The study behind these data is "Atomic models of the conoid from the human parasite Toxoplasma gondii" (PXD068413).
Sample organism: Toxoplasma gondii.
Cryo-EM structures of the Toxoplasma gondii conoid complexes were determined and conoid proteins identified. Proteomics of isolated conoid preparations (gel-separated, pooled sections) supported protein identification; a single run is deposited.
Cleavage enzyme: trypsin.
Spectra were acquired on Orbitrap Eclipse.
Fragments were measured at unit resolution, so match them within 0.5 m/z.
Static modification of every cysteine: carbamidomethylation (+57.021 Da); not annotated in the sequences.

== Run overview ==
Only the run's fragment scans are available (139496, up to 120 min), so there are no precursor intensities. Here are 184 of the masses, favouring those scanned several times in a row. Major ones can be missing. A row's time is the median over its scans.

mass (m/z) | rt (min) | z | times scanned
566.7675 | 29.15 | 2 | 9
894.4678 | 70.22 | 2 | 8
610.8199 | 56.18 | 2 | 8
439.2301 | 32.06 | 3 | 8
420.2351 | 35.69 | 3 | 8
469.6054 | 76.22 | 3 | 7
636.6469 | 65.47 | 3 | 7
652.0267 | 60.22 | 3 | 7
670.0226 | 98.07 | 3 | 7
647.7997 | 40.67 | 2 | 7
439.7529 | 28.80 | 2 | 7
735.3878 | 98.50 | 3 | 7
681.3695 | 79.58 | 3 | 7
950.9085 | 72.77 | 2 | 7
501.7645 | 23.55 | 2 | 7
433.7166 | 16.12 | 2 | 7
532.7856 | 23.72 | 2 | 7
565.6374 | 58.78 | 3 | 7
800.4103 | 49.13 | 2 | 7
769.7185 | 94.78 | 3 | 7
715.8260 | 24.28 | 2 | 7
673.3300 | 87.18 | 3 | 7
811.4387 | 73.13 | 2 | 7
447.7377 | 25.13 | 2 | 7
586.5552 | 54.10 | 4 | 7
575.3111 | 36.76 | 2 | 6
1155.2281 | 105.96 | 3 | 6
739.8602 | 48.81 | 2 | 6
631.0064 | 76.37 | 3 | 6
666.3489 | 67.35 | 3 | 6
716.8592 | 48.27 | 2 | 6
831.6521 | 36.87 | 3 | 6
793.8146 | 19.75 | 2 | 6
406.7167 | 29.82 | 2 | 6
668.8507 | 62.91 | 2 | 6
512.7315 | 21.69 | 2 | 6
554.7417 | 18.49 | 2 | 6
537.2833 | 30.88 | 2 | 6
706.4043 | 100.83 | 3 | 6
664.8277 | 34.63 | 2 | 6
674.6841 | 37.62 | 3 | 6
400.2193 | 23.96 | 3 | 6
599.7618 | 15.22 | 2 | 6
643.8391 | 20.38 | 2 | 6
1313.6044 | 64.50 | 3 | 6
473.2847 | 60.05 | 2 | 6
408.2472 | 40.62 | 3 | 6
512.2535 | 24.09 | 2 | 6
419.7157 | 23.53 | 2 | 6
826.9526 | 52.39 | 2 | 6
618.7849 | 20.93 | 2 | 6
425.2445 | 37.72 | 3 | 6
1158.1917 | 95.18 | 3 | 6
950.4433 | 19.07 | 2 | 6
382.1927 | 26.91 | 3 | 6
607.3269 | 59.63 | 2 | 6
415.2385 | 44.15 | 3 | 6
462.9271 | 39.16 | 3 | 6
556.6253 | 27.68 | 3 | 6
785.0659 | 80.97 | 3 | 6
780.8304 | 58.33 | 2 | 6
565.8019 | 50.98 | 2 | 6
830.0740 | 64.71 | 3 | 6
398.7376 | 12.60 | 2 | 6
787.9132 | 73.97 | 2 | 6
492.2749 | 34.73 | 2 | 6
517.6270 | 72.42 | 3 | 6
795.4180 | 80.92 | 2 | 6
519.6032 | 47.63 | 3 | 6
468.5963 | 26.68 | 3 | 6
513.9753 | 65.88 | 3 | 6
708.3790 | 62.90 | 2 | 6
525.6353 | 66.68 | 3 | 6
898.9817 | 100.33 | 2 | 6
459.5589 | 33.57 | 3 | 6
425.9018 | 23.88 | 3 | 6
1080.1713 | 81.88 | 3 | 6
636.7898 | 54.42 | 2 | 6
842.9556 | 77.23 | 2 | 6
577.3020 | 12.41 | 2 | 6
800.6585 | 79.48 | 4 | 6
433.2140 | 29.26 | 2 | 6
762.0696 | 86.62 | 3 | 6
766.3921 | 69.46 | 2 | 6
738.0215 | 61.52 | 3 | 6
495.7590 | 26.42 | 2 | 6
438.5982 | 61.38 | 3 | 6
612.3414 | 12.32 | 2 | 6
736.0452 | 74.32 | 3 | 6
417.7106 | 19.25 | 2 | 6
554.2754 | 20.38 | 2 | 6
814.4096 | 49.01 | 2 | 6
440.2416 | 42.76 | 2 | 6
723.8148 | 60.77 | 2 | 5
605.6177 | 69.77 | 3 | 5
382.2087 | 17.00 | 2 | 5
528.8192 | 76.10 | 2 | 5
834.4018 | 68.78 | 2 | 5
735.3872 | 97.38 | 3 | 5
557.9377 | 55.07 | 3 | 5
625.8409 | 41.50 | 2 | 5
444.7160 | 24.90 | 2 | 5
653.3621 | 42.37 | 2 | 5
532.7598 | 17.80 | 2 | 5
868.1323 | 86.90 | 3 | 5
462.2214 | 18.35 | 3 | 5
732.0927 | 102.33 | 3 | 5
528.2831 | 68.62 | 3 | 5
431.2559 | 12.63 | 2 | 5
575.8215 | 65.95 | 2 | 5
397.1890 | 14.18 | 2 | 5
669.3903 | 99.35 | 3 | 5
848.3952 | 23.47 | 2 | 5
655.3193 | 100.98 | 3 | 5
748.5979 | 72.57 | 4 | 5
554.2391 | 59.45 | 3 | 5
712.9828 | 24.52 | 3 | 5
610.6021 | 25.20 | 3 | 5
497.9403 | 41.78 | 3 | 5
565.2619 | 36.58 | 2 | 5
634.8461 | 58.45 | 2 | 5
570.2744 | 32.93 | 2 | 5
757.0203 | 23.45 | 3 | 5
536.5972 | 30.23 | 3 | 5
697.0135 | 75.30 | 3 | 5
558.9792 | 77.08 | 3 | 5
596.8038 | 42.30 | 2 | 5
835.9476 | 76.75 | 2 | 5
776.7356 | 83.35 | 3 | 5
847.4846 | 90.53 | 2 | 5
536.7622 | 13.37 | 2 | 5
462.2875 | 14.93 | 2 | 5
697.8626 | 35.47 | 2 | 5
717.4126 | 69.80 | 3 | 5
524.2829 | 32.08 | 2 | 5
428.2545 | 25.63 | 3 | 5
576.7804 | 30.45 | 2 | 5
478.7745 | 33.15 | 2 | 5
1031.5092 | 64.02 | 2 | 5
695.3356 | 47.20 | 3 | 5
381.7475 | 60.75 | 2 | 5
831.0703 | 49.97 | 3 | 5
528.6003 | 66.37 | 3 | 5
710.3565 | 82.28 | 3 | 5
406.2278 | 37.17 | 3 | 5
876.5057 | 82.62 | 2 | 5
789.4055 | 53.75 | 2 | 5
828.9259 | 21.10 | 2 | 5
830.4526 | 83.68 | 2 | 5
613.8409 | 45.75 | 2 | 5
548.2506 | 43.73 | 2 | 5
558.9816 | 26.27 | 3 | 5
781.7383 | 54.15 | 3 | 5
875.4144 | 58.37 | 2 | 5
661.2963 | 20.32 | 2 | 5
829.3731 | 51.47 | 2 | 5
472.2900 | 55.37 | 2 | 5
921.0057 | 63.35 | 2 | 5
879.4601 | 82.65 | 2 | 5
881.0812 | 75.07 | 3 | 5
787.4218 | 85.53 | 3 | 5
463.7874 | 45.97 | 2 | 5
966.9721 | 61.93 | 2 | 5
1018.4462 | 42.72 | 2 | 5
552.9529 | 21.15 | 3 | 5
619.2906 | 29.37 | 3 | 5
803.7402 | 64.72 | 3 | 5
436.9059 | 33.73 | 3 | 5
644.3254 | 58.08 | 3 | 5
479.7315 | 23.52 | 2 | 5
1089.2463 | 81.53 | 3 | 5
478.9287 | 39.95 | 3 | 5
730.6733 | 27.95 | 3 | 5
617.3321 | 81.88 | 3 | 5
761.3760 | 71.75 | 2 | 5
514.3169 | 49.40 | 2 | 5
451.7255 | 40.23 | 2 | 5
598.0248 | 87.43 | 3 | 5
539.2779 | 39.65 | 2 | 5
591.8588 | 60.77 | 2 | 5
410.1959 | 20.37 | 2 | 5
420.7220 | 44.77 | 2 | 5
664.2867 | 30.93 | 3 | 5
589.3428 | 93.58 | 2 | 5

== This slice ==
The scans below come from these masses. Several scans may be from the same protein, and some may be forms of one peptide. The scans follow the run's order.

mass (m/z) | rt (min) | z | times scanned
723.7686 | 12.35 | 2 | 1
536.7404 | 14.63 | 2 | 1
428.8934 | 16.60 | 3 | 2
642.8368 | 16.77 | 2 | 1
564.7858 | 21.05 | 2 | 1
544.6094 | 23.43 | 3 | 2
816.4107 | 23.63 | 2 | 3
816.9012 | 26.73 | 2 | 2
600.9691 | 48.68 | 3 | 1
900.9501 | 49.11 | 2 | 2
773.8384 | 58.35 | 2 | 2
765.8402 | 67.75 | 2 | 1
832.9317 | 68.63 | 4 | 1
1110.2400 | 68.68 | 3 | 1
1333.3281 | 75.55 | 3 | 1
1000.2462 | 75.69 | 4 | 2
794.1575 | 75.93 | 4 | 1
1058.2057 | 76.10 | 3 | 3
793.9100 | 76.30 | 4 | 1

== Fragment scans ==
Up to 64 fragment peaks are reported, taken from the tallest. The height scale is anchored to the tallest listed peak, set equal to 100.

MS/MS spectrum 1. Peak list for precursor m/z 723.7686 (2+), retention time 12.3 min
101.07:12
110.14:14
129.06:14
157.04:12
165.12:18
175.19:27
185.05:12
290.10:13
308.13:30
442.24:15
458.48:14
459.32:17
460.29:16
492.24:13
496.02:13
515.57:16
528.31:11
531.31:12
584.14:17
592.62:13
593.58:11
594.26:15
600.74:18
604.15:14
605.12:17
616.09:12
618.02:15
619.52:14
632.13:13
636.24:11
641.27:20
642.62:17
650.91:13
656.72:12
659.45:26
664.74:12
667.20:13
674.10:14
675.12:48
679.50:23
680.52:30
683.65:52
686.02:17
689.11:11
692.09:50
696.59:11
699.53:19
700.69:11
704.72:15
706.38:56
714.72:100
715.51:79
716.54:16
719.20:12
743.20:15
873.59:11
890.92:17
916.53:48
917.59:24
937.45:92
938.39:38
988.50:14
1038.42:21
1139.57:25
Peak annotations:
* 175.19 = y1
* 290.10 = b2-H2O
* 308.13 = b2
* 492.24 = b4-H2O
* 680.52 = y6
* 714.72 = precursor-H2O++
* 937.45 = y8
* 938.39 = y8 isotope
* 1038.42 = y9
* 1139.57 = y10
First choice: M(+15.99)CTTPCSSTDDR, high, 99%
Protein: Alveolin domain containing intermediate filament IMC15 (ALV5, A0A125YIK3)

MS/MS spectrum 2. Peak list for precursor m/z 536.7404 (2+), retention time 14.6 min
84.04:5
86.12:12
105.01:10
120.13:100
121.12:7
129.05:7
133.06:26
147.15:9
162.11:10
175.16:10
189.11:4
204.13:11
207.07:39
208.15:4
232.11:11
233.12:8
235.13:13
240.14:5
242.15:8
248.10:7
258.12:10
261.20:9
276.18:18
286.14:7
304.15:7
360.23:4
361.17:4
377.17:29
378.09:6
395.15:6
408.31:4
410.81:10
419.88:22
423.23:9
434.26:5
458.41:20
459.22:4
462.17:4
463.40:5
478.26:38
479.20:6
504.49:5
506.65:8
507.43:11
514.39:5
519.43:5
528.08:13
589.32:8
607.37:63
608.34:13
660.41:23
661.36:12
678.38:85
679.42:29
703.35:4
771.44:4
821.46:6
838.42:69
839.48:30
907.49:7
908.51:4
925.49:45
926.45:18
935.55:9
Peak annotations:
* 175.16 = y1
* 207.07 = a2
* 235.13 = b2
* 258.12 = y2-H2O
* 276.18 = y2
* 304.15 = y5++
* 360.23 = y3-NH3
* 377.17 = b3-H2O or y3
* 395.15 = b3
* 410.81 = y7-H2O++
* 419.88 = y7++
* 463.40 = y8++
* 478.26 = y4
* 479.20 = y4 isotope
* 528.08 = precursor-H2O++
* 589.32 = y5-H2O
* 607.37 = y5
* 608.34 = y5 isotope
* 660.41 = y6-H2O
* 678.38 = y6
* 679.42 = y6 isotope
* 821.46 = y7-NH3
* 838.42 = y7
* 839.48 = y7 isotope
* 907.49 = y8-H2O
* 908.51 = y8-H2O isotope
* 925.49 = y8
* 926.45 = y8 isotope
First choice: FSCAETTTR, high, 99%
Protein: Alveolin domain containing intermediate filament IMC15 (ALV5, A0A125YIK3)

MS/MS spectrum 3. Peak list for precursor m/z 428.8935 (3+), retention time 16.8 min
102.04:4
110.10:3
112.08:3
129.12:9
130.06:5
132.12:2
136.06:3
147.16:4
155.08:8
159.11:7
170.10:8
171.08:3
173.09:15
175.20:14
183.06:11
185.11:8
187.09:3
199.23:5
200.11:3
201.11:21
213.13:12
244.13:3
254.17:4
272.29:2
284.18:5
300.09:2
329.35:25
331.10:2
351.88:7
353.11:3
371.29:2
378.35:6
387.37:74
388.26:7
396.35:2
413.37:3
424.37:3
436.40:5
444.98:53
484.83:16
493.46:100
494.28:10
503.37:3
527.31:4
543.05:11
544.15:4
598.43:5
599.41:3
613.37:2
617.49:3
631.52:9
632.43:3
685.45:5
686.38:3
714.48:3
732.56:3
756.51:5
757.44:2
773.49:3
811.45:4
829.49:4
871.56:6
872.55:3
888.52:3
Peak annotations:
* 102.04 = a1
* 173.09 = a2
* 175.20 = y1
* 183.06 = b2-H2O
* 201.11 = b2
* 300.09 = b3
* 329.35 = y9+++
* 331.10 = y2
* 351.88 = y6++
* 387.37 = y7++
* 444.98 = y8++
* 493.46 = y9++
* 543.05 = y10++
* 773.49 = y7
* 888.52 = y8
First choice: EAVPDASANVRR, high, 99%
Protein: Alveolin domain containing intermediate filament IMC15 (ALV5, A0A125YIK3)

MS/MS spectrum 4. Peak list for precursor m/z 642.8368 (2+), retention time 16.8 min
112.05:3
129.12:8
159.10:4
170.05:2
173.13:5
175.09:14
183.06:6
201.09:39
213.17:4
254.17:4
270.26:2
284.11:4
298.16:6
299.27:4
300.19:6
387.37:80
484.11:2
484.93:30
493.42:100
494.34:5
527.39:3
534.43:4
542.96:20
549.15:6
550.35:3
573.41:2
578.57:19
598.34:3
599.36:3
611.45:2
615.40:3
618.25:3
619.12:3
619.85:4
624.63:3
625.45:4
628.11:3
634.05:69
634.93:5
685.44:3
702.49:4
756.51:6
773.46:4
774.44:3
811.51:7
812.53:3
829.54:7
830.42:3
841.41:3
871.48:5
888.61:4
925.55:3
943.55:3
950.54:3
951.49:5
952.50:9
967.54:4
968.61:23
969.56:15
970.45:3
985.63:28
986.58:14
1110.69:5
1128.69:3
Same neutral mass as scan 3, at another charge and at about the same time. Recurring here: that scan's b2, b3, y1, y7, y7++, y8, y9++ and y10++.
Peak annotations:
* 173.13 = a2
* 175.09 = y1
* 183.06 = b2-H2O
* 201.09 = b2
* 300.19 = b3
* 387.37 = y7++
* 493.42 = y9++
* 527.39 = y4-NH3
* 542.96 = y10++
* 578.57 = y11++
* 598.34 = y5-NH3
* 615.40 = y5
* 634.05 = precursor-H2O++
* 685.44 = y6-NH3
* 702.49 = y6
* 756.51 = y7-NH3
* 773.46 = y7
* 774.44 = y7 isotope
* 871.48 = y8-NH3
* 888.61 = y8
* 967.54 = y9-H2O
* 968.61 = y9-NH3
* 969.56 = y9-NH3 isotope
* 985.63 = y9
* 986.58 = y9 isotope
* 1110.69 = b11
First choice: EAVPDASANVRR, high, 99%
Protein: Alveolin domain containing intermediate filament IMC15 (ALV5, A0A125YIK3)

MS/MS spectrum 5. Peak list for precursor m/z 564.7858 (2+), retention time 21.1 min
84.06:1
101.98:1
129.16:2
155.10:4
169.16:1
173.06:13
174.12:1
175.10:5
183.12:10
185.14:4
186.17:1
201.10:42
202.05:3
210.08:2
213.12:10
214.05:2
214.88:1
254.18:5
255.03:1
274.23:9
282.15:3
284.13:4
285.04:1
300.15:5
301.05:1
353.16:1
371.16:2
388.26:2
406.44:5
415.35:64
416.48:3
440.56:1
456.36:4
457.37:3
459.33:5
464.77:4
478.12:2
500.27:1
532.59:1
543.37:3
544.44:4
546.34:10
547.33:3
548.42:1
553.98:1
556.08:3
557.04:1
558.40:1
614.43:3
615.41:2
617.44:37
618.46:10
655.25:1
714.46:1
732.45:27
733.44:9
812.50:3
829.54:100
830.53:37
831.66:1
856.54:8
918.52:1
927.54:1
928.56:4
Relative to scan 3, the neutral mass is about 156.10 Da lighter. The peaks in common include that scan's b2, b3 and y1. Moved by the same mass, divided by the ion's charge: that scan's y7 to 617.44 (y6 here), y8 to 732.45 (y7 here), y9++ to 415.35 (y8++ here), y10++ to 464.77 (y9++ here).
Peak annotations:
* 173.06 = a2
* 175.10 = y1
* 183.12 = b2-H2O
* 201.10 = b2
* 274.23 = y2
* 282.15 = b3-H2O
* 300.15 = b3
* 415.35 = y8++
* 459.33 = y4
* 464.77 = y9++
* 546.34 = y5
* 547.33 = y5 isotope
* 617.44 = y6
* 618.46 = y6 isotope
* 732.45 = y7
* 733.44 = y7 isotope
* 812.50 = y8-NH3
* 829.54 = y8
* 830.53 = y8 isotope
* 928.56 = y9
First choice: EAVPDASANVR, high, 99%
Protein: Alveolin domain containing intermediate filament IMC15 (ALV5, A0A125YIK3)

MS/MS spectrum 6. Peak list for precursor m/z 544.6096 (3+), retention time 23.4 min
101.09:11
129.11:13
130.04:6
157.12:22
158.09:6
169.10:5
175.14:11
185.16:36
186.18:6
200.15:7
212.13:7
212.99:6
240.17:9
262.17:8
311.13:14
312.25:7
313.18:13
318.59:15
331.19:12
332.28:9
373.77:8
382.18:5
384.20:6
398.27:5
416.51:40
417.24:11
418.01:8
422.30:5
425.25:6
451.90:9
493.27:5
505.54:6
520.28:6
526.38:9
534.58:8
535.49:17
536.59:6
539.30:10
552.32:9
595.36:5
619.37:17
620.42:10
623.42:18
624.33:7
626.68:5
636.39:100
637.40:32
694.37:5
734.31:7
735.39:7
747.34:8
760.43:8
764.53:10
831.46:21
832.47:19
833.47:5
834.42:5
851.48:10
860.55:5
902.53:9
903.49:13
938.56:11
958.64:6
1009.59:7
Peak annotations:
* 175.14 = y1
* 185.16 = b2
* 262.17 = y2
* 313.18 = b3
* 384.20 = b4
* 425.25 = y3
* 505.54 = y9++
* 539.30 = y4
* 552.32 = b6
* 619.37 = y5-NH3
* 623.42 = b7
* 624.33 = b7 isotope
* 636.39 = y5
* 637.40 = y5 isotope
* 694.37 = b8
* 747.34 = y6-NH3
* 764.53 = y6
* 834.42 = y7-NH3
* 851.48 = y7
* 938.56 = y8
* 1009.59 = y9
First choice: IAQAPAAASSQPNYSR, high, 99%
Protein: Alveolin domain containing intermediate filament IMC15 (ALV5, A0A125YIK3)

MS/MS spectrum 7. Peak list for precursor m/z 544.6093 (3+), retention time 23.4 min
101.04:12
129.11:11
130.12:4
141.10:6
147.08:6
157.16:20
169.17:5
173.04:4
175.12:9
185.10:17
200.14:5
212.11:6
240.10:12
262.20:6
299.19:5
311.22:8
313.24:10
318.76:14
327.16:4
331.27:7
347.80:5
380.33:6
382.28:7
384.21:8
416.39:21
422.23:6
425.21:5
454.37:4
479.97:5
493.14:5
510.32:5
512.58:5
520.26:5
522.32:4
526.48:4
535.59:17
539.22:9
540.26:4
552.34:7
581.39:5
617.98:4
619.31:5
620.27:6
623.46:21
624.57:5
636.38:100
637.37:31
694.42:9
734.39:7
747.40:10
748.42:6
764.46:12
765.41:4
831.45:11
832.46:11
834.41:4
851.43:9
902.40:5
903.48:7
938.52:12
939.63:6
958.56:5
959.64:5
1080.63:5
Same precursor as scan 6 and at about the same time. Recurring here: scan 6's y1, y2, y3, y4, y5, y6, y7 and y8.
Peak annotations:
* 157.16 = a2 or y1-H2O
* 175.12 = y1
* 185.10 = b2
* 262.20 = y2
* 313.24 = b3
* 318.76 = y5++
* 347.80 = b8++
* 382.28 = b9-H2O++
* 384.21 = b4
* 425.21 = y3
* 522.32 = y4-NH3
* 539.22 = y4
* 540.26 = y4 isotope
* 552.34 = b6
* 619.31 = y5-NH3
* 623.46 = b7
* 624.57 = b7 isotope
* 636.38 = y5
* 637.37 = y5 isotope
* 694.42 = b8
* 747.40 = y6-NH3
* 748.42 = y6-NH3 isotope
* 764.46 = y6
* 765.41 = y6 isotope
* 834.41 = y7-NH3
* 851.43 = y7
* 938.52 = y8
* 939.63 = y8 isotope
* 1080.63 = y10
First choice: IAQAPAAASSQPNYSR, high, 99%
Protein: Alveolin domain containing intermediate filament IMC15 (ALV5, A0A125YIK3)

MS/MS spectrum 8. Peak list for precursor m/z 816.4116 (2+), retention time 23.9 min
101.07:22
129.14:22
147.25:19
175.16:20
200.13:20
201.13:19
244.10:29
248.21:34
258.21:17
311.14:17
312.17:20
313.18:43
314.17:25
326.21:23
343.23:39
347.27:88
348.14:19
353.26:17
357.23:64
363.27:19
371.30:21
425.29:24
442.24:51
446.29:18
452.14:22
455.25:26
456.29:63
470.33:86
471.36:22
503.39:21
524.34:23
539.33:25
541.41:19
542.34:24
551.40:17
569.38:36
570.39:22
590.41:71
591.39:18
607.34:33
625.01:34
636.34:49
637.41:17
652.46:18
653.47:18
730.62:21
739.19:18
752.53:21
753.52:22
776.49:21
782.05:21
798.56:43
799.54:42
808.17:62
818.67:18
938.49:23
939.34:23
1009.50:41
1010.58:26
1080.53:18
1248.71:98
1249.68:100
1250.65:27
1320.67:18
The same neutral mass as scan 6, in a different charge state. The peaks in common include that scan's b3, y1, y3, y4, y5, y8 and y9.
Peak annotations:
* 175.16 = y1
* 244.10 = y2-H2O
* 313.18 = b3
* 425.29 = y3
* 524.34 = a6
* 539.33 = y4
* 625.01 = y12++
* 636.34 = y5
* 637.41 = y5 isotope
* 938.49 = y8
* 1009.50 = y9
* 1010.58 = y9 isotope
* 1080.53 = y10
* 1248.71 = y12
First choice: IAQAPAAASSQPNYSR, high, 99%
Protein: Alveolin domain containing intermediate filament IMC15 (ALV5, A0A125YIK3)

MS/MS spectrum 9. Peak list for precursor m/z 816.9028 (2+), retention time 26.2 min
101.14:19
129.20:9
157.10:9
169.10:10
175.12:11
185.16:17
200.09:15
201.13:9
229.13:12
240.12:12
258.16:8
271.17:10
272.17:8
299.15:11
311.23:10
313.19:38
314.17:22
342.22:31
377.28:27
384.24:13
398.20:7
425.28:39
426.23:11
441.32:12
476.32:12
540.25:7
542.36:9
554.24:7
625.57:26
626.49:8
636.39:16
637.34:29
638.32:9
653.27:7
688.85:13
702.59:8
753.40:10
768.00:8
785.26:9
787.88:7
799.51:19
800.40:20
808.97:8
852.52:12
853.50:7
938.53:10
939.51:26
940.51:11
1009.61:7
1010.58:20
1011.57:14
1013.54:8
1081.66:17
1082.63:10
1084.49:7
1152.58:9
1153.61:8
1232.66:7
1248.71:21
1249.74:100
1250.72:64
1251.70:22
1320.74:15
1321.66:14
Compared with scan 8, this peptide measures about 0.98 Da heavier. Recurring here: that scan's b3, y1 and y3.
Peak annotations:
* 157.10 = a2 or y1-H2O
* 175.12 = y1
* 185.16 = b2
* 313.19 = b3
* 384.24 = b4
* 425.28 = y3
* 426.23 = y3 isotope
* 540.25 = y4
* 625.57 = y12++
* 637.34 = y5
* 638.32 = y5 isotope
* 852.52 = y7
* 853.50 = y7 isotope
* 939.51 = y8
* 940.51 = y8 isotope
* 1010.58 = y9
* 1011.57 = y9 isotope
* 1081.66 = y10
* 1082.63 = y10 isotope
* 1152.58 = y11
* 1232.66 = y12-NH3
* 1249.74 = y12
* 1250.72 = y12 isotope
* 1320.74 = y13
* 1321.66 = y13 isotope
First choice: IAQAPAAASSQPN(+0.98)YSR, fairly high, 95%
Protein: Alveolin domain containing intermediate filament IMC15 (ALV5, A0A125YIK3)

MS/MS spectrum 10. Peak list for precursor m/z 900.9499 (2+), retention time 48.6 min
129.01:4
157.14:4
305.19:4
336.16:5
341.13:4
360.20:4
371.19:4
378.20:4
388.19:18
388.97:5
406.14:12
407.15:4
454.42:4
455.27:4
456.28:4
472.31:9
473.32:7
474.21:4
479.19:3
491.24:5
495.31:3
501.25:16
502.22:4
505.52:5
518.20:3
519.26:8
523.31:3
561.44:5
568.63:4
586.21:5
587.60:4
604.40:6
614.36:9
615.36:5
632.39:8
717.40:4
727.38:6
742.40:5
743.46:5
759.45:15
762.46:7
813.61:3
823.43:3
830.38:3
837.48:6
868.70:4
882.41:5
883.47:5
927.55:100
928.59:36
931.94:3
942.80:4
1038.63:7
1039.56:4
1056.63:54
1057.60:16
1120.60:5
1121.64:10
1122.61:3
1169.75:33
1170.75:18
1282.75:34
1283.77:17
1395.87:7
Peak annotations:
* 157.14 = y1-H2O
* 305.19 = b3
* 378.20 = a4
* 388.19 = b4-H2O
* 406.14 = b4
* 407.15 = b4 isotope
* 491.24 = a5
* 501.25 = b5-H2O
* 519.26 = b5
* 561.44 = y5
* 604.40 = a6
* 614.36 = b6-H2O
* 632.39 = b6
* 717.40 = a7
* 727.38 = b7-H2O
* 742.40 = y7-NH3
* 759.45 = y7
* 927.55 = y9
* 928.59 = y9 isotope
* 1038.63 = y10-H2O
* 1056.63 = y10
* 1057.60 = y10 isotope
* 1121.64 = b11-H2O
* 1122.61 = b11-H2O isotope
* 1169.75 = y11
* 1170.75 = y11 isotope
* 1282.75 = y12
* 1283.77 = y12 isotope
* 1395.87 = y13
First choice: CSGTILIEPAPTGTNNR, high, 99%
Protein: Alveolin domain containing intermediate filament IMC15 (ALV5, A0A125YIK3)

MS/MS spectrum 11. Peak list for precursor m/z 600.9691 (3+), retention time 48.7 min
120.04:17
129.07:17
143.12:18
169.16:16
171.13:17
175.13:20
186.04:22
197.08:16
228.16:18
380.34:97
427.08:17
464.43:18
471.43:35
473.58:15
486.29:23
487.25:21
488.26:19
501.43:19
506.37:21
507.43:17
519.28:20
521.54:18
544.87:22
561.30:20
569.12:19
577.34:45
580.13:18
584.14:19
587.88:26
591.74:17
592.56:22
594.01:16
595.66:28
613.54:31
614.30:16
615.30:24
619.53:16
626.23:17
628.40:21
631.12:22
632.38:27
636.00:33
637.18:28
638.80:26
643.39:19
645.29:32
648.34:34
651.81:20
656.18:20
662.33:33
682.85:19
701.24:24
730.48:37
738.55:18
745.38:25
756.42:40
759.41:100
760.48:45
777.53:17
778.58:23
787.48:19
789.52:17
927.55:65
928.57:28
Same neutral mass as scan 10, in a different charge state and at about the same time. Recurring here: that scan's b5, b6, y5, y7 and y9.
Peak annotations:
* 175.13 = y1
* 380.34 = y7++
* 464.43 = y9++
* 486.29 = b9++ or y4-H2O
* 519.28 = b5
* 561.30 = y5
* 632.38 = b6
* 645.29 = y6-NH3
* 662.33 = y6
* 745.38 = b7
* 759.41 = y7
* 760.48 = y7 isotope
* 777.53 = y15++
* 927.55 = y9
* 928.57 = y9 isotope
First choice: CSGTILIEPAPTGTNNR, high, 99%
Protein: Alveolin domain containing intermediate filament IMC15 (ALV5, A0A125YIK3)

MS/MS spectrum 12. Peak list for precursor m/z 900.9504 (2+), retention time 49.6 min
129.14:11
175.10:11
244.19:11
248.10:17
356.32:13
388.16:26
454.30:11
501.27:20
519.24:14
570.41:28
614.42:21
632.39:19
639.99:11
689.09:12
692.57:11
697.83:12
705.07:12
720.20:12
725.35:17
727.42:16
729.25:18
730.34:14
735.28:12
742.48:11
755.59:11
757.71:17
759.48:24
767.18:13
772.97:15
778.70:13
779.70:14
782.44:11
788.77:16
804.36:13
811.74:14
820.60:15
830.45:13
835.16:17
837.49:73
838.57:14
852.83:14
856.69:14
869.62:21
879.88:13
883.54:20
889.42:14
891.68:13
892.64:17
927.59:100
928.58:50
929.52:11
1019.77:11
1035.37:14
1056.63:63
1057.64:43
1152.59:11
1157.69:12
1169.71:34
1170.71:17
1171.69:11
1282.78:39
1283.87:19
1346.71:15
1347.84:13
The same neutral mass as scan 11, at another charge. Shared peaks include that scan's b5, b6, y1, y7 and y9.
Peak annotations:
* 175.10 = y1
* 248.10 = b2
* 388.16 = b4-H2O
* 501.27 = b5-H2O
* 519.24 = b5
* 614.42 = b6-H2O
* 632.39 = b6
* 727.42 = b7-H2O
* 742.48 = y7-NH3
* 759.48 = y7
* 830.45 = y8
* 927.59 = y9
* 928.58 = y9 isotope
* 1056.63 = y10
* 1057.64 = y10 isotope
* 1169.71 = y11
* 1170.71 = y11 isotope
* 1282.78 = y12
* 1283.87 = y12 isotope
First choice: CSGTILIEPAPTGTNNR, high, 99%
Protein: Alveolin domain containing intermediate filament IMC15 (ALV5, A0A125YIK3)

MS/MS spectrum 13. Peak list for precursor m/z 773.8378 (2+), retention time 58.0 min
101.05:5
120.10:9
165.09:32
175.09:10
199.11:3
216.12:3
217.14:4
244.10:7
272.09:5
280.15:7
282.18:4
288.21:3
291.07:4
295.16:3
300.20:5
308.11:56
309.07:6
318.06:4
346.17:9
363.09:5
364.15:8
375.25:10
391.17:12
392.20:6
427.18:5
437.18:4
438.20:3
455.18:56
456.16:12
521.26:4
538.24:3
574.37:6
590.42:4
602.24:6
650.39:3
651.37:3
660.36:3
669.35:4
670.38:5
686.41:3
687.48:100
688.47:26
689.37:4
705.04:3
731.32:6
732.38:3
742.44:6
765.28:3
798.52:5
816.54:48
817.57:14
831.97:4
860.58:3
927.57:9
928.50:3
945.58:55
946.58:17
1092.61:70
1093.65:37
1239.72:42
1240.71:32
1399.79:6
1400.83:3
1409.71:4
Peak annotations:
* 175.09 = y1
* 280.15 = a2
* 288.21 = y2
* 291.07 = b2-NH3
* 308.11 = b2
* 375.25 = y3
* 427.18 = a3
* 437.18 = b3-H2O
* 455.18 = b3
* 456.16 = b3 isotope
* 574.37 = a4
* 590.42 = y5
* 602.24 = b4
* 669.35 = y6-H2O
* 670.38 = y6-NH3
* 687.48 = y6
* 688.47 = y6 isotope
* 731.32 = b5
* 732.38 = b5 isotope
* 798.52 = y7-H2O
* 816.54 = y7
* 817.57 = y7 isotope
* 927.57 = y8-H2O
* 945.58 = y8
* 946.58 = y8 isotope
* 1092.61 = y9
* 1093.65 = y9 isotope
* 1239.72 = y10
* 1240.71 = y10 isotope
* 1399.79 = y11
* 1400.83 = y11 isotope
First choice: M(+15.99)CFFEEPSQSLR, high, 99%
Protein: Alveolin domain containing intermediate filament IMC15 (ALV5, A0A125YIK3)

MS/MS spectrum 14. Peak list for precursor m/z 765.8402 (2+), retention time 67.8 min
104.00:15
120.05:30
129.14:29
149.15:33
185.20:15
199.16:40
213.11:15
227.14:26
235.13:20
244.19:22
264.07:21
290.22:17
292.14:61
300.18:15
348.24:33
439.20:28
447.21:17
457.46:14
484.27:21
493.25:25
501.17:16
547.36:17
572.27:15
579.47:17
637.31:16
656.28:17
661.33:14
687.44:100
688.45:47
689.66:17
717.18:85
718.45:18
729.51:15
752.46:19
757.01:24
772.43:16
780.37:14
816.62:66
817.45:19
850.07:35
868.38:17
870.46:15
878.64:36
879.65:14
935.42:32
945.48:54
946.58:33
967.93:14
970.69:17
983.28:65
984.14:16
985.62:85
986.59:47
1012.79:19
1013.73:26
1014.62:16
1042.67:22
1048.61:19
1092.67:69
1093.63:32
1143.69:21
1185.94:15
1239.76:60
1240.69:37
Relative to scan 13, this peptide measures about 16.00 Da lighter. Shared peaks include scan 13's y6, y7, y8, y9 and y10. Moved by the same mass: scan 13's b2 to 292.14, b3 to 439.20.
Peak annotations:
* 120.05 = F immonium
* 264.07 = a2
* 292.14 = b2
* 439.20 = b3
* 687.44 = y6
* 688.45 = y6 isotope
* 757.01 = precursor-H2O++
* 816.62 = y7
* 817.45 = y7 isotope
* 945.48 = y8
* 946.58 = y8 isotope
* 1092.67 = y9
* 1093.63 = y9 isotope
* 1239.76 = y10
* 1240.69 = y10 isotope
First choice: MCFFEEPSQSLR, fairly high, 90%
Protein: Alveolin domain containing intermediate filament IMC15 (ALV5, A0A125YIK3)

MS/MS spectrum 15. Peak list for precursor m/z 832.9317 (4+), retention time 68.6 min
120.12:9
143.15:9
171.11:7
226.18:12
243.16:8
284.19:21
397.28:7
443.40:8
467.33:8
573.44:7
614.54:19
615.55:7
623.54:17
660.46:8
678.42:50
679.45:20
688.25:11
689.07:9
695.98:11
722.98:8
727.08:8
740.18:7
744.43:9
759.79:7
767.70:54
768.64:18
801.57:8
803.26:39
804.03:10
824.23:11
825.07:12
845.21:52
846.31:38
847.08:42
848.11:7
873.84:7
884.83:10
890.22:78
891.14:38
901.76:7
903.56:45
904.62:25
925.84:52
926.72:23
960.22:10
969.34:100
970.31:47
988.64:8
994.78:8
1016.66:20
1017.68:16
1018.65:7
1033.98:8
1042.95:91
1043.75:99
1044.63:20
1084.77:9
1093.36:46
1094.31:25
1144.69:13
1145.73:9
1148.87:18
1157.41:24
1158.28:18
Peak annotations:
* 120.12 = F immonium
* 226.18 = b2-H2O
* 623.54 = b11++
* 660.46 = b6-H2O
* 678.42 = b6
* 679.45 = b6 isotope
* 744.43 = y7
* 767.70 = y14++
* 803.26 = y15++
* 884.83 = y25+++
* 890.22 = y17++
* 903.56 = b8
* 904.62 = b8 isotope
* 925.84 = y18++
* 960.22 = y19-H2O++
* 969.34 = y19++
* 1016.66 = b9
* 1017.68 = b9 isotope
* 1042.95 = y20++
* 1093.36 = y21++
* 1144.69 = b10
* 1145.73 = b10 isotope
* 1157.41 = y22++
First choice: RSIYGTPQIQTFSASSAGTQAYIRPLGQSSR, high, 99%
Protein: Alveolin domain containing intermediate filament IMC15 (ALV5, A0A125YIK3)

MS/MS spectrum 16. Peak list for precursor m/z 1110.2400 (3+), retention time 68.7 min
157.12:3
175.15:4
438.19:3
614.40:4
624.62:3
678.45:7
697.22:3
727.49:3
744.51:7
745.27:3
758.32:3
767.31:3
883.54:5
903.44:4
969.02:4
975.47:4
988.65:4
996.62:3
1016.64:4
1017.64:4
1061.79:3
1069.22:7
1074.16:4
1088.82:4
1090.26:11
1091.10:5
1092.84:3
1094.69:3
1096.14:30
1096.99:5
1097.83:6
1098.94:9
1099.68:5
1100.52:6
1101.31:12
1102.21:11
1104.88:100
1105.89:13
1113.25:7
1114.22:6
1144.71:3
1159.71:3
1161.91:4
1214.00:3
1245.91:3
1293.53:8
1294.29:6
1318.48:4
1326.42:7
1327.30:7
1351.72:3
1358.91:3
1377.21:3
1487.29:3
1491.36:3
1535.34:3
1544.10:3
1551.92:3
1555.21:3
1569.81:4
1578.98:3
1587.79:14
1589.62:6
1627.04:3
Same neutral mass as scan 15, in a different charge state and at about the same time. Recurring here: that scan's b6, b8, b9, b10 and y7.
Peak annotations:
* 157.12 = y1-H2O
* 175.15 = y1
* 678.45 = b6
* 744.51 = y7
* 883.54 = y8-NH3
* 903.44 = b8
* 996.62 = y9-NH3
* 1016.64 = b9
* 1144.71 = b10
* 1159.71 = y10-NH3
* 1326.42 = y25++
* 1587.79 = y15-NH3
First choice: RSIYGTPQIQTFSASSAGTQAYIRPLGQSSR, fairly high, 90%
Protein: Alveolin domain containing intermediate filament IMC15 (ALV5, A0A125YIK3)

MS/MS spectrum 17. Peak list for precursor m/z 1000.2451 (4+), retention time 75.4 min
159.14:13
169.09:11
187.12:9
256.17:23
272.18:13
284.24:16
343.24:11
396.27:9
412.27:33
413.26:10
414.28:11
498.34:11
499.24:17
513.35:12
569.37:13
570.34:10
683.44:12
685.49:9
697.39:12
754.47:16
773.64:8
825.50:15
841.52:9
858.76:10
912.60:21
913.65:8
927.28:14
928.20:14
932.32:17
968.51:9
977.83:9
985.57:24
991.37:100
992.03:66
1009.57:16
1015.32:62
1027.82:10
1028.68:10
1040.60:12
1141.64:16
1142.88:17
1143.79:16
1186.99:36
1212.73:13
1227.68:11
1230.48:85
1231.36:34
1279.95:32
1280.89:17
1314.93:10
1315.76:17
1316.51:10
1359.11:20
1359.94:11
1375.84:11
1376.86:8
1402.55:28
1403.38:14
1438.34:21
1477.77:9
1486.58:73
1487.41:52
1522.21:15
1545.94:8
Peak annotations:
* 169.09 = b2-H2O
* 187.12 = b2
* 256.17 = b3-H2O or y2-H2O
* 343.24 = a4 or b6++
* 498.34 = y4
* 569.37 = y5
* 685.49 = b6 or b14++
* 697.39 = y6
* 754.47 = b7-H2O
* 773.64 = y14++
* 825.50 = y7
* 858.76 = y16++
* 912.60 = y8
* 913.65 = y8 isotope
* 927.28 = y17++
* 977.83 = y18++
* 991.37 = y29+++
* 1009.57 = b10-H2O
* 1015.32 = y30+++
* 1040.60 = y9
* 1141.64 = y10
* 1186.99 = y22++
* 1212.73 = y11
* 1230.48 = y23++
* 1279.95 = y24++
* 1359.11 = y26++
* 1375.84 = y12
* 1376.86 = y12 isotope
* 1402.55 = y27++
* 1486.58 = y29++
* 1522.21 = y30++
* 1545.94 = y14
First choice: SVSPWQSALAPASSAVSSTETTHGIGIYATQSQQASHVR, high, 99%
Protein: Alveolin domain containing intermediate filament IMC15 (ALV5, A0A125YIK3)

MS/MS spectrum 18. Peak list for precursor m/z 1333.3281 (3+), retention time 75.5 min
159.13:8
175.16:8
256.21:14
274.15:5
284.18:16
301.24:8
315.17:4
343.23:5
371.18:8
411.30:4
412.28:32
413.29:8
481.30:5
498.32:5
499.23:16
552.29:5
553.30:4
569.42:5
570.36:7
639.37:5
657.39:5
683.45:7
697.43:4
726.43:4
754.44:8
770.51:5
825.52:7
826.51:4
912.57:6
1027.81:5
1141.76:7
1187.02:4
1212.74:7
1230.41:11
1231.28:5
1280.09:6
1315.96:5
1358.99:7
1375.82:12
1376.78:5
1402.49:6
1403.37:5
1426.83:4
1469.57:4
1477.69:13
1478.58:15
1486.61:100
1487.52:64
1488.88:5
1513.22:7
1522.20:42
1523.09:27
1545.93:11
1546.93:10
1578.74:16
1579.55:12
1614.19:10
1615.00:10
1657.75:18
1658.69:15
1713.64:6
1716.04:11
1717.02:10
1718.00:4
The same neutral mass as scan 17, in a different charge state and at about the same time. Recurring here: that scan's y11, y12, y14, y23++, y26++, y27++, y29++ and y30++.
Peak annotations:
* 159.13 = W immonium
* 175.16 = y1
* 256.21 = b3-H2O or y2-H2O
* 371.18 = b4
* 411.30 = y3
* 481.30 = y4-NH3
* 498.32 = y4
* 569.42 = y5
* 697.43 = y6
* 754.44 = b7-H2O
* 912.57 = y8
* 1141.76 = y10
* 1212.74 = y11
* 1230.41 = y23++
* 1358.99 = y26++
* 1375.82 = y12
* 1376.78 = y12 isotope
* 1402.49 = y27++
* 1477.69 = y29-H2O++ or y29-NH3++
* 1486.61 = y29++
* 1488.88 = y13
* 1522.20 = y30++
* 1545.93 = y14
* 1546.93 = y14 isotope
* 1578.74 = y31++ or b32-H2O++
* 1614.19 = y32++
* 1657.75 = y33++
* 1716.04 = y16
* 1717.02 = y16 isotope
First choice: SVSPWQSALAPASSAVSSTETTHGIGIYATQSQQASHVR, high, 98%
Protein: Alveolin domain containing intermediate filament IMC15 (ALV5, A0A125YIK3)

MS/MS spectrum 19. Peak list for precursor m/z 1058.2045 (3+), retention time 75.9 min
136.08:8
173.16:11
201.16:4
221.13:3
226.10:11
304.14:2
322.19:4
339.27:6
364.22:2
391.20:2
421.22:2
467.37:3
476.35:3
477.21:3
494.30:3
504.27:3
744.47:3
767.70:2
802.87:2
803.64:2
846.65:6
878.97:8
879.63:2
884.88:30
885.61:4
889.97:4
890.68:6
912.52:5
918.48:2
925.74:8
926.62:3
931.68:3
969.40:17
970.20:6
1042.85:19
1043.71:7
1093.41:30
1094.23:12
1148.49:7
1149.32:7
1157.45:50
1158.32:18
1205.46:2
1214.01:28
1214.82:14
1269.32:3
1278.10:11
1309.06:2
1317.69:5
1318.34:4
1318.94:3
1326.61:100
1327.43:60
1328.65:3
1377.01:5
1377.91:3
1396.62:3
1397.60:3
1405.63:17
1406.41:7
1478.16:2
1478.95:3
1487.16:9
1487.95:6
Against scan 15, the neutral mass is about 156.11 Da lighter. Recurring here: that scan's y15++, y17++, y18++, y19++, y20++, y21++, y22++ and y25+++.
Peak annotations:
* 136.08 = Y immonium
* 173.16 = a2
* 201.16 = b2
* 364.22 = b3
* 421.22 = b4
* 494.30 = a5
* 504.27 = b5-H2O
* 744.47 = y7
* 802.87 = y15++
* 884.88 = y25+++
* 889.97 = y17++
* 925.74 = y18++
* 969.40 = y19++
* 1042.85 = y20++
* 1093.41 = y21++
* 1157.45 = y22++
* 1214.01 = y23++
* 1278.10 = y24++
* 1326.61 = y25++
* 1405.63 = y27++
* 1487.16 = y28++
First choice: SIYGTPQIQTFSASSAGTQAYIRPLGQSSR, high, 99%
Protein: Alveolin domain containing intermediate filament IMC15 (ALV5, A0A125YIK3)

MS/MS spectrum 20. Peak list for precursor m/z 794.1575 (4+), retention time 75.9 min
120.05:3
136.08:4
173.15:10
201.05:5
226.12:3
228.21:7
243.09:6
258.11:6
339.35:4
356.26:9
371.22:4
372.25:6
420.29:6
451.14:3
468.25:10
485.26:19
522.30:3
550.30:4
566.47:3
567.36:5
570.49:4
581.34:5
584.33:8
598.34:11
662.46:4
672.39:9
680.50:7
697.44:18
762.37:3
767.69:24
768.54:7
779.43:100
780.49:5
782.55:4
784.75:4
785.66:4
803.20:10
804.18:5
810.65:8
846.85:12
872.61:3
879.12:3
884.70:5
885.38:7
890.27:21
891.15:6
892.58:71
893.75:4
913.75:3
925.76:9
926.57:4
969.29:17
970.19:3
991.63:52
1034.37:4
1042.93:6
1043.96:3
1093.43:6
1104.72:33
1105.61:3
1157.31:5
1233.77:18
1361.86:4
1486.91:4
Peak annotations:
* 120.05 = F immonium
* 136.08 = Y immonium
* 173.15 = a2
* 201.05 = b2
* 522.30 = b5
* 767.69 = y14++
* 803.20 = y15++
* 846.85 = y16++
* 890.27 = y17++
* 925.76 = y18++
* 969.29 = y19++
* 991.63 = y28+++
* 1157.31 = y22++
* 1486.91 = y28++
First choice: SIYGTPQIQTFSASSAGTQAYIRPLGQSSR isolated at M+1, fairly high, 85%
Protein: Alveolin domain containing intermediate filament IMC15 (ALV5, A0A125YIK3)

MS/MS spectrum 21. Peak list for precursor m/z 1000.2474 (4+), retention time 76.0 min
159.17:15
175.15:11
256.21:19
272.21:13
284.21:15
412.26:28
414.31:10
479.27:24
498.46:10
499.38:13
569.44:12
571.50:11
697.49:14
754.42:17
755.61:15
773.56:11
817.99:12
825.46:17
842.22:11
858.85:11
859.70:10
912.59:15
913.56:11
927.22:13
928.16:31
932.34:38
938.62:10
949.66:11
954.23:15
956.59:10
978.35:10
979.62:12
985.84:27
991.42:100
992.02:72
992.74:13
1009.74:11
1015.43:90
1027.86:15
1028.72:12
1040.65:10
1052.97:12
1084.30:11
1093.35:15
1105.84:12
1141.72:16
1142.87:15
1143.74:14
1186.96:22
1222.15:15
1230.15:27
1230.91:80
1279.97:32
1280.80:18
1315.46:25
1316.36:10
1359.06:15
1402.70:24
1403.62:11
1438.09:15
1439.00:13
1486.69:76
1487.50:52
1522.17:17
The same neutral mass as scan 18, in a different charge state and at about the same time. The peaks in common include scan 18's y5, y6, y8, y10, y23++, y26++, y29++ and y30++.
Peak annotations:
* 159.17 = W immonium
* 175.15 = y1
* 256.21 = y2-H2O or b3-H2O
* 498.46 = y4
* 569.44 = y5
* 571.50 = y10++
* 697.49 = y6
* 754.42 = b7-H2O
* 773.56 = y14++
* 825.46 = y7
* 912.59 = y8
* 913.56 = y8 isotope
* 927.22 = y17++
* 956.59 = b9
* 991.42 = y29+++
* 1040.65 = y9
* 1141.72 = y10
* 1186.96 = y22++
* 1230.15 = y23++
* 1279.97 = y24++
* 1315.46 = y25++
* 1359.06 = y26++
* 1438.09 = y28++
* 1486.69 = y29++
* 1522.17 = y30++
First choice: SVSPWQSALAPASSAVSSTETTHGIGIYATQSQQASHVR, high, 99%
Protein: Alveolin domain containing intermediate filament IMC15 (ALV5, A0A125YIK3)

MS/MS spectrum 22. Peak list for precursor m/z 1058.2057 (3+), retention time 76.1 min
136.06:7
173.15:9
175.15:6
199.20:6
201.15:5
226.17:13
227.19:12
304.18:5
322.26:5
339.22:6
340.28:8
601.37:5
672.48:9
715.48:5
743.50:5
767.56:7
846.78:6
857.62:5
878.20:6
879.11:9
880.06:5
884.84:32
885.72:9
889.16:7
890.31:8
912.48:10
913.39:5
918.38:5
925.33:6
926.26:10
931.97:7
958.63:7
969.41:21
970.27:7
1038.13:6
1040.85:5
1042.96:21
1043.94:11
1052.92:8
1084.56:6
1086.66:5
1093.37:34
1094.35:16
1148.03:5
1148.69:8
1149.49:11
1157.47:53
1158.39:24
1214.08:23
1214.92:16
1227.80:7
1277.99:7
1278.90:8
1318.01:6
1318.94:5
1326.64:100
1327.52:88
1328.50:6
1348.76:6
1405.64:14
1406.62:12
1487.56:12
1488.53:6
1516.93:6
The same precursor as scan 19 and at about the same time. Recurring here: scan 19's y20++, y21++, y22++, y23++, y24++, y25++, y25+++ and y27++.
Peak annotations:
* 136.06 = Y immonium
* 173.15 = a2
* 175.15 = y1
* 201.15 = b2
* 601.37 = b6-H2O
* 767.56 = y14++
* 884.84 = y25+++
* 912.48 = y26-H2O+++ or y26-NH3+++
* 918.38 = y26+++
* 925.33 = y18++
* 969.41 = y19++
* 1042.96 = y20++
* 1093.37 = y21++
* 1148.03 = y22-H2O++
* 1157.47 = y22++
* 1214.08 = y23++
* 1277.99 = y24++
* 1326.64 = y25++
* 1348.76 = b26++
* 1405.64 = y27++
* 1516.93 = y14-NH3
First choice: SIYGTPQIQTFSASSAGTQAYIRPLGQSSR, high, 99%
Protein: Alveolin domain containing intermediate filament IMC15 (ALV5, A0A125YIK3)

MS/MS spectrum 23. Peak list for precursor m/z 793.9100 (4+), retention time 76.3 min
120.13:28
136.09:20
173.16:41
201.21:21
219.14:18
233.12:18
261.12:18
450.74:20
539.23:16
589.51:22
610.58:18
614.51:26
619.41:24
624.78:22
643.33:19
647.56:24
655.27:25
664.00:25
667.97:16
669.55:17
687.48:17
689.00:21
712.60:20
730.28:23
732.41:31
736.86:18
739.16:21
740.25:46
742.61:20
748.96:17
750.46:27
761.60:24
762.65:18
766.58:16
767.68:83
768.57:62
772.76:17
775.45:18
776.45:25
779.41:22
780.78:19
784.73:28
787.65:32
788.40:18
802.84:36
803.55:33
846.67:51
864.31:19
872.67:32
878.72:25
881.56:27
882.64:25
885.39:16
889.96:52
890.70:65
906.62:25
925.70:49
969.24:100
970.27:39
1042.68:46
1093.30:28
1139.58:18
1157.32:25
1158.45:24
The same neutral mass as scan 22, in a different charge state and at about the same time. Recurring here: scan 22's b2, y14++, y18++, y19++, y20++, y21++ and y22++.
Peak annotations:
* 120.13 = F immonium
* 136.09 = Y immonium
* 173.16 = a2
* 201.21 = b2
* 450.74 = y8++
* 619.41 = b6
* 647.56 = y6
* 739.16 = y13++
* 767.68 = y14++
* 802.84 = y15++
* 846.67 = y16++
* 889.96 = y17++
* 925.70 = y18++
* 969.24 = y19++
* 1042.68 = y20++
* 1093.30 = y21++
* 1157.32 = y22++
First choice: SIYGTPQIQTFSASSAGTQAYIRPLGQSSR, high, 99%
Protein: Alveolin domain containing intermediate filament IMC15 (ALV5, A0A125YIK3)

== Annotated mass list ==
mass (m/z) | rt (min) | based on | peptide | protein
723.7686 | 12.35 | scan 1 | M(+15.99)CTTPCSSTDDR | ALV5
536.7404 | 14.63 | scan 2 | FSCAETTTR | ALV5
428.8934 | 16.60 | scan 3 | EAVPDASANVRR | ALV5
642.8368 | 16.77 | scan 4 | EAVPDASANVRR | ALV5
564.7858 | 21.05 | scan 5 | EAVPDASANVR | ALV5
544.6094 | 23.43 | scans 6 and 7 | IAQAPAAASSQPNYSR | ALV5
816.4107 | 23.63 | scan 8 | IAQAPAAASSQPNYSR | ALV5
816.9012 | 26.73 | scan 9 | IAQAPAAASSQPN(+0.98)YSR | ALV5
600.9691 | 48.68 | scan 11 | CSGTILIEPAPTGTNNR | ALV5
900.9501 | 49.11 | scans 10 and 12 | CSGTILIEPAPTGTNNR | ALV5
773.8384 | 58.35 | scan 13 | M(+15.99)CFFEEPSQSLR | ALV5
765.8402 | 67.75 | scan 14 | MCFFEEPSQSLR | ALV5
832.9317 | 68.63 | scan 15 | RSIYGTPQIQTFSASSAGTQAYIRPLGQSSR | ALV5
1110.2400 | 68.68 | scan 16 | RSIYGTPQIQTFSASSAGTQAYIRPLGQSSR | ALV5
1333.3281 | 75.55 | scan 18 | SVSPWQSALAPASSAVSSTETTHGIGIYATQSQQASHVR | ALV5
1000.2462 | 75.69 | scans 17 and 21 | SVSPWQSALAPASSAVSSTETTHGIGIYATQSQQASHVR | ALV5
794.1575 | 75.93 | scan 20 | SIYGTPQIQTFSASSAGTQAYIRPLGQSSR isolated at M+1 | ALV5
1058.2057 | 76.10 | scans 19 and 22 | SIYGTPQIQTFSASSAGTQAYIRPLGQSSR | ALV5
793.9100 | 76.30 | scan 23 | SIYGTPQIQTFSASSAGTQAYIRPLGQSSR | ALV5

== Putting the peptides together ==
- Scans 1, 2, 3, 4, 5, 6, 7, 8, 9, 10, 11, 12, 13, 14, 15, 16, 17, 18, 19, 20, 21, 22 and 23: 10 peptides of Alveolin domain containing intermediate filament IMC15 (ALV5, A0A125YIK3). These scans cover residues 13-24, 51-67, 111-122, 130-150, 155-224 and 290-305 of its 692 residues.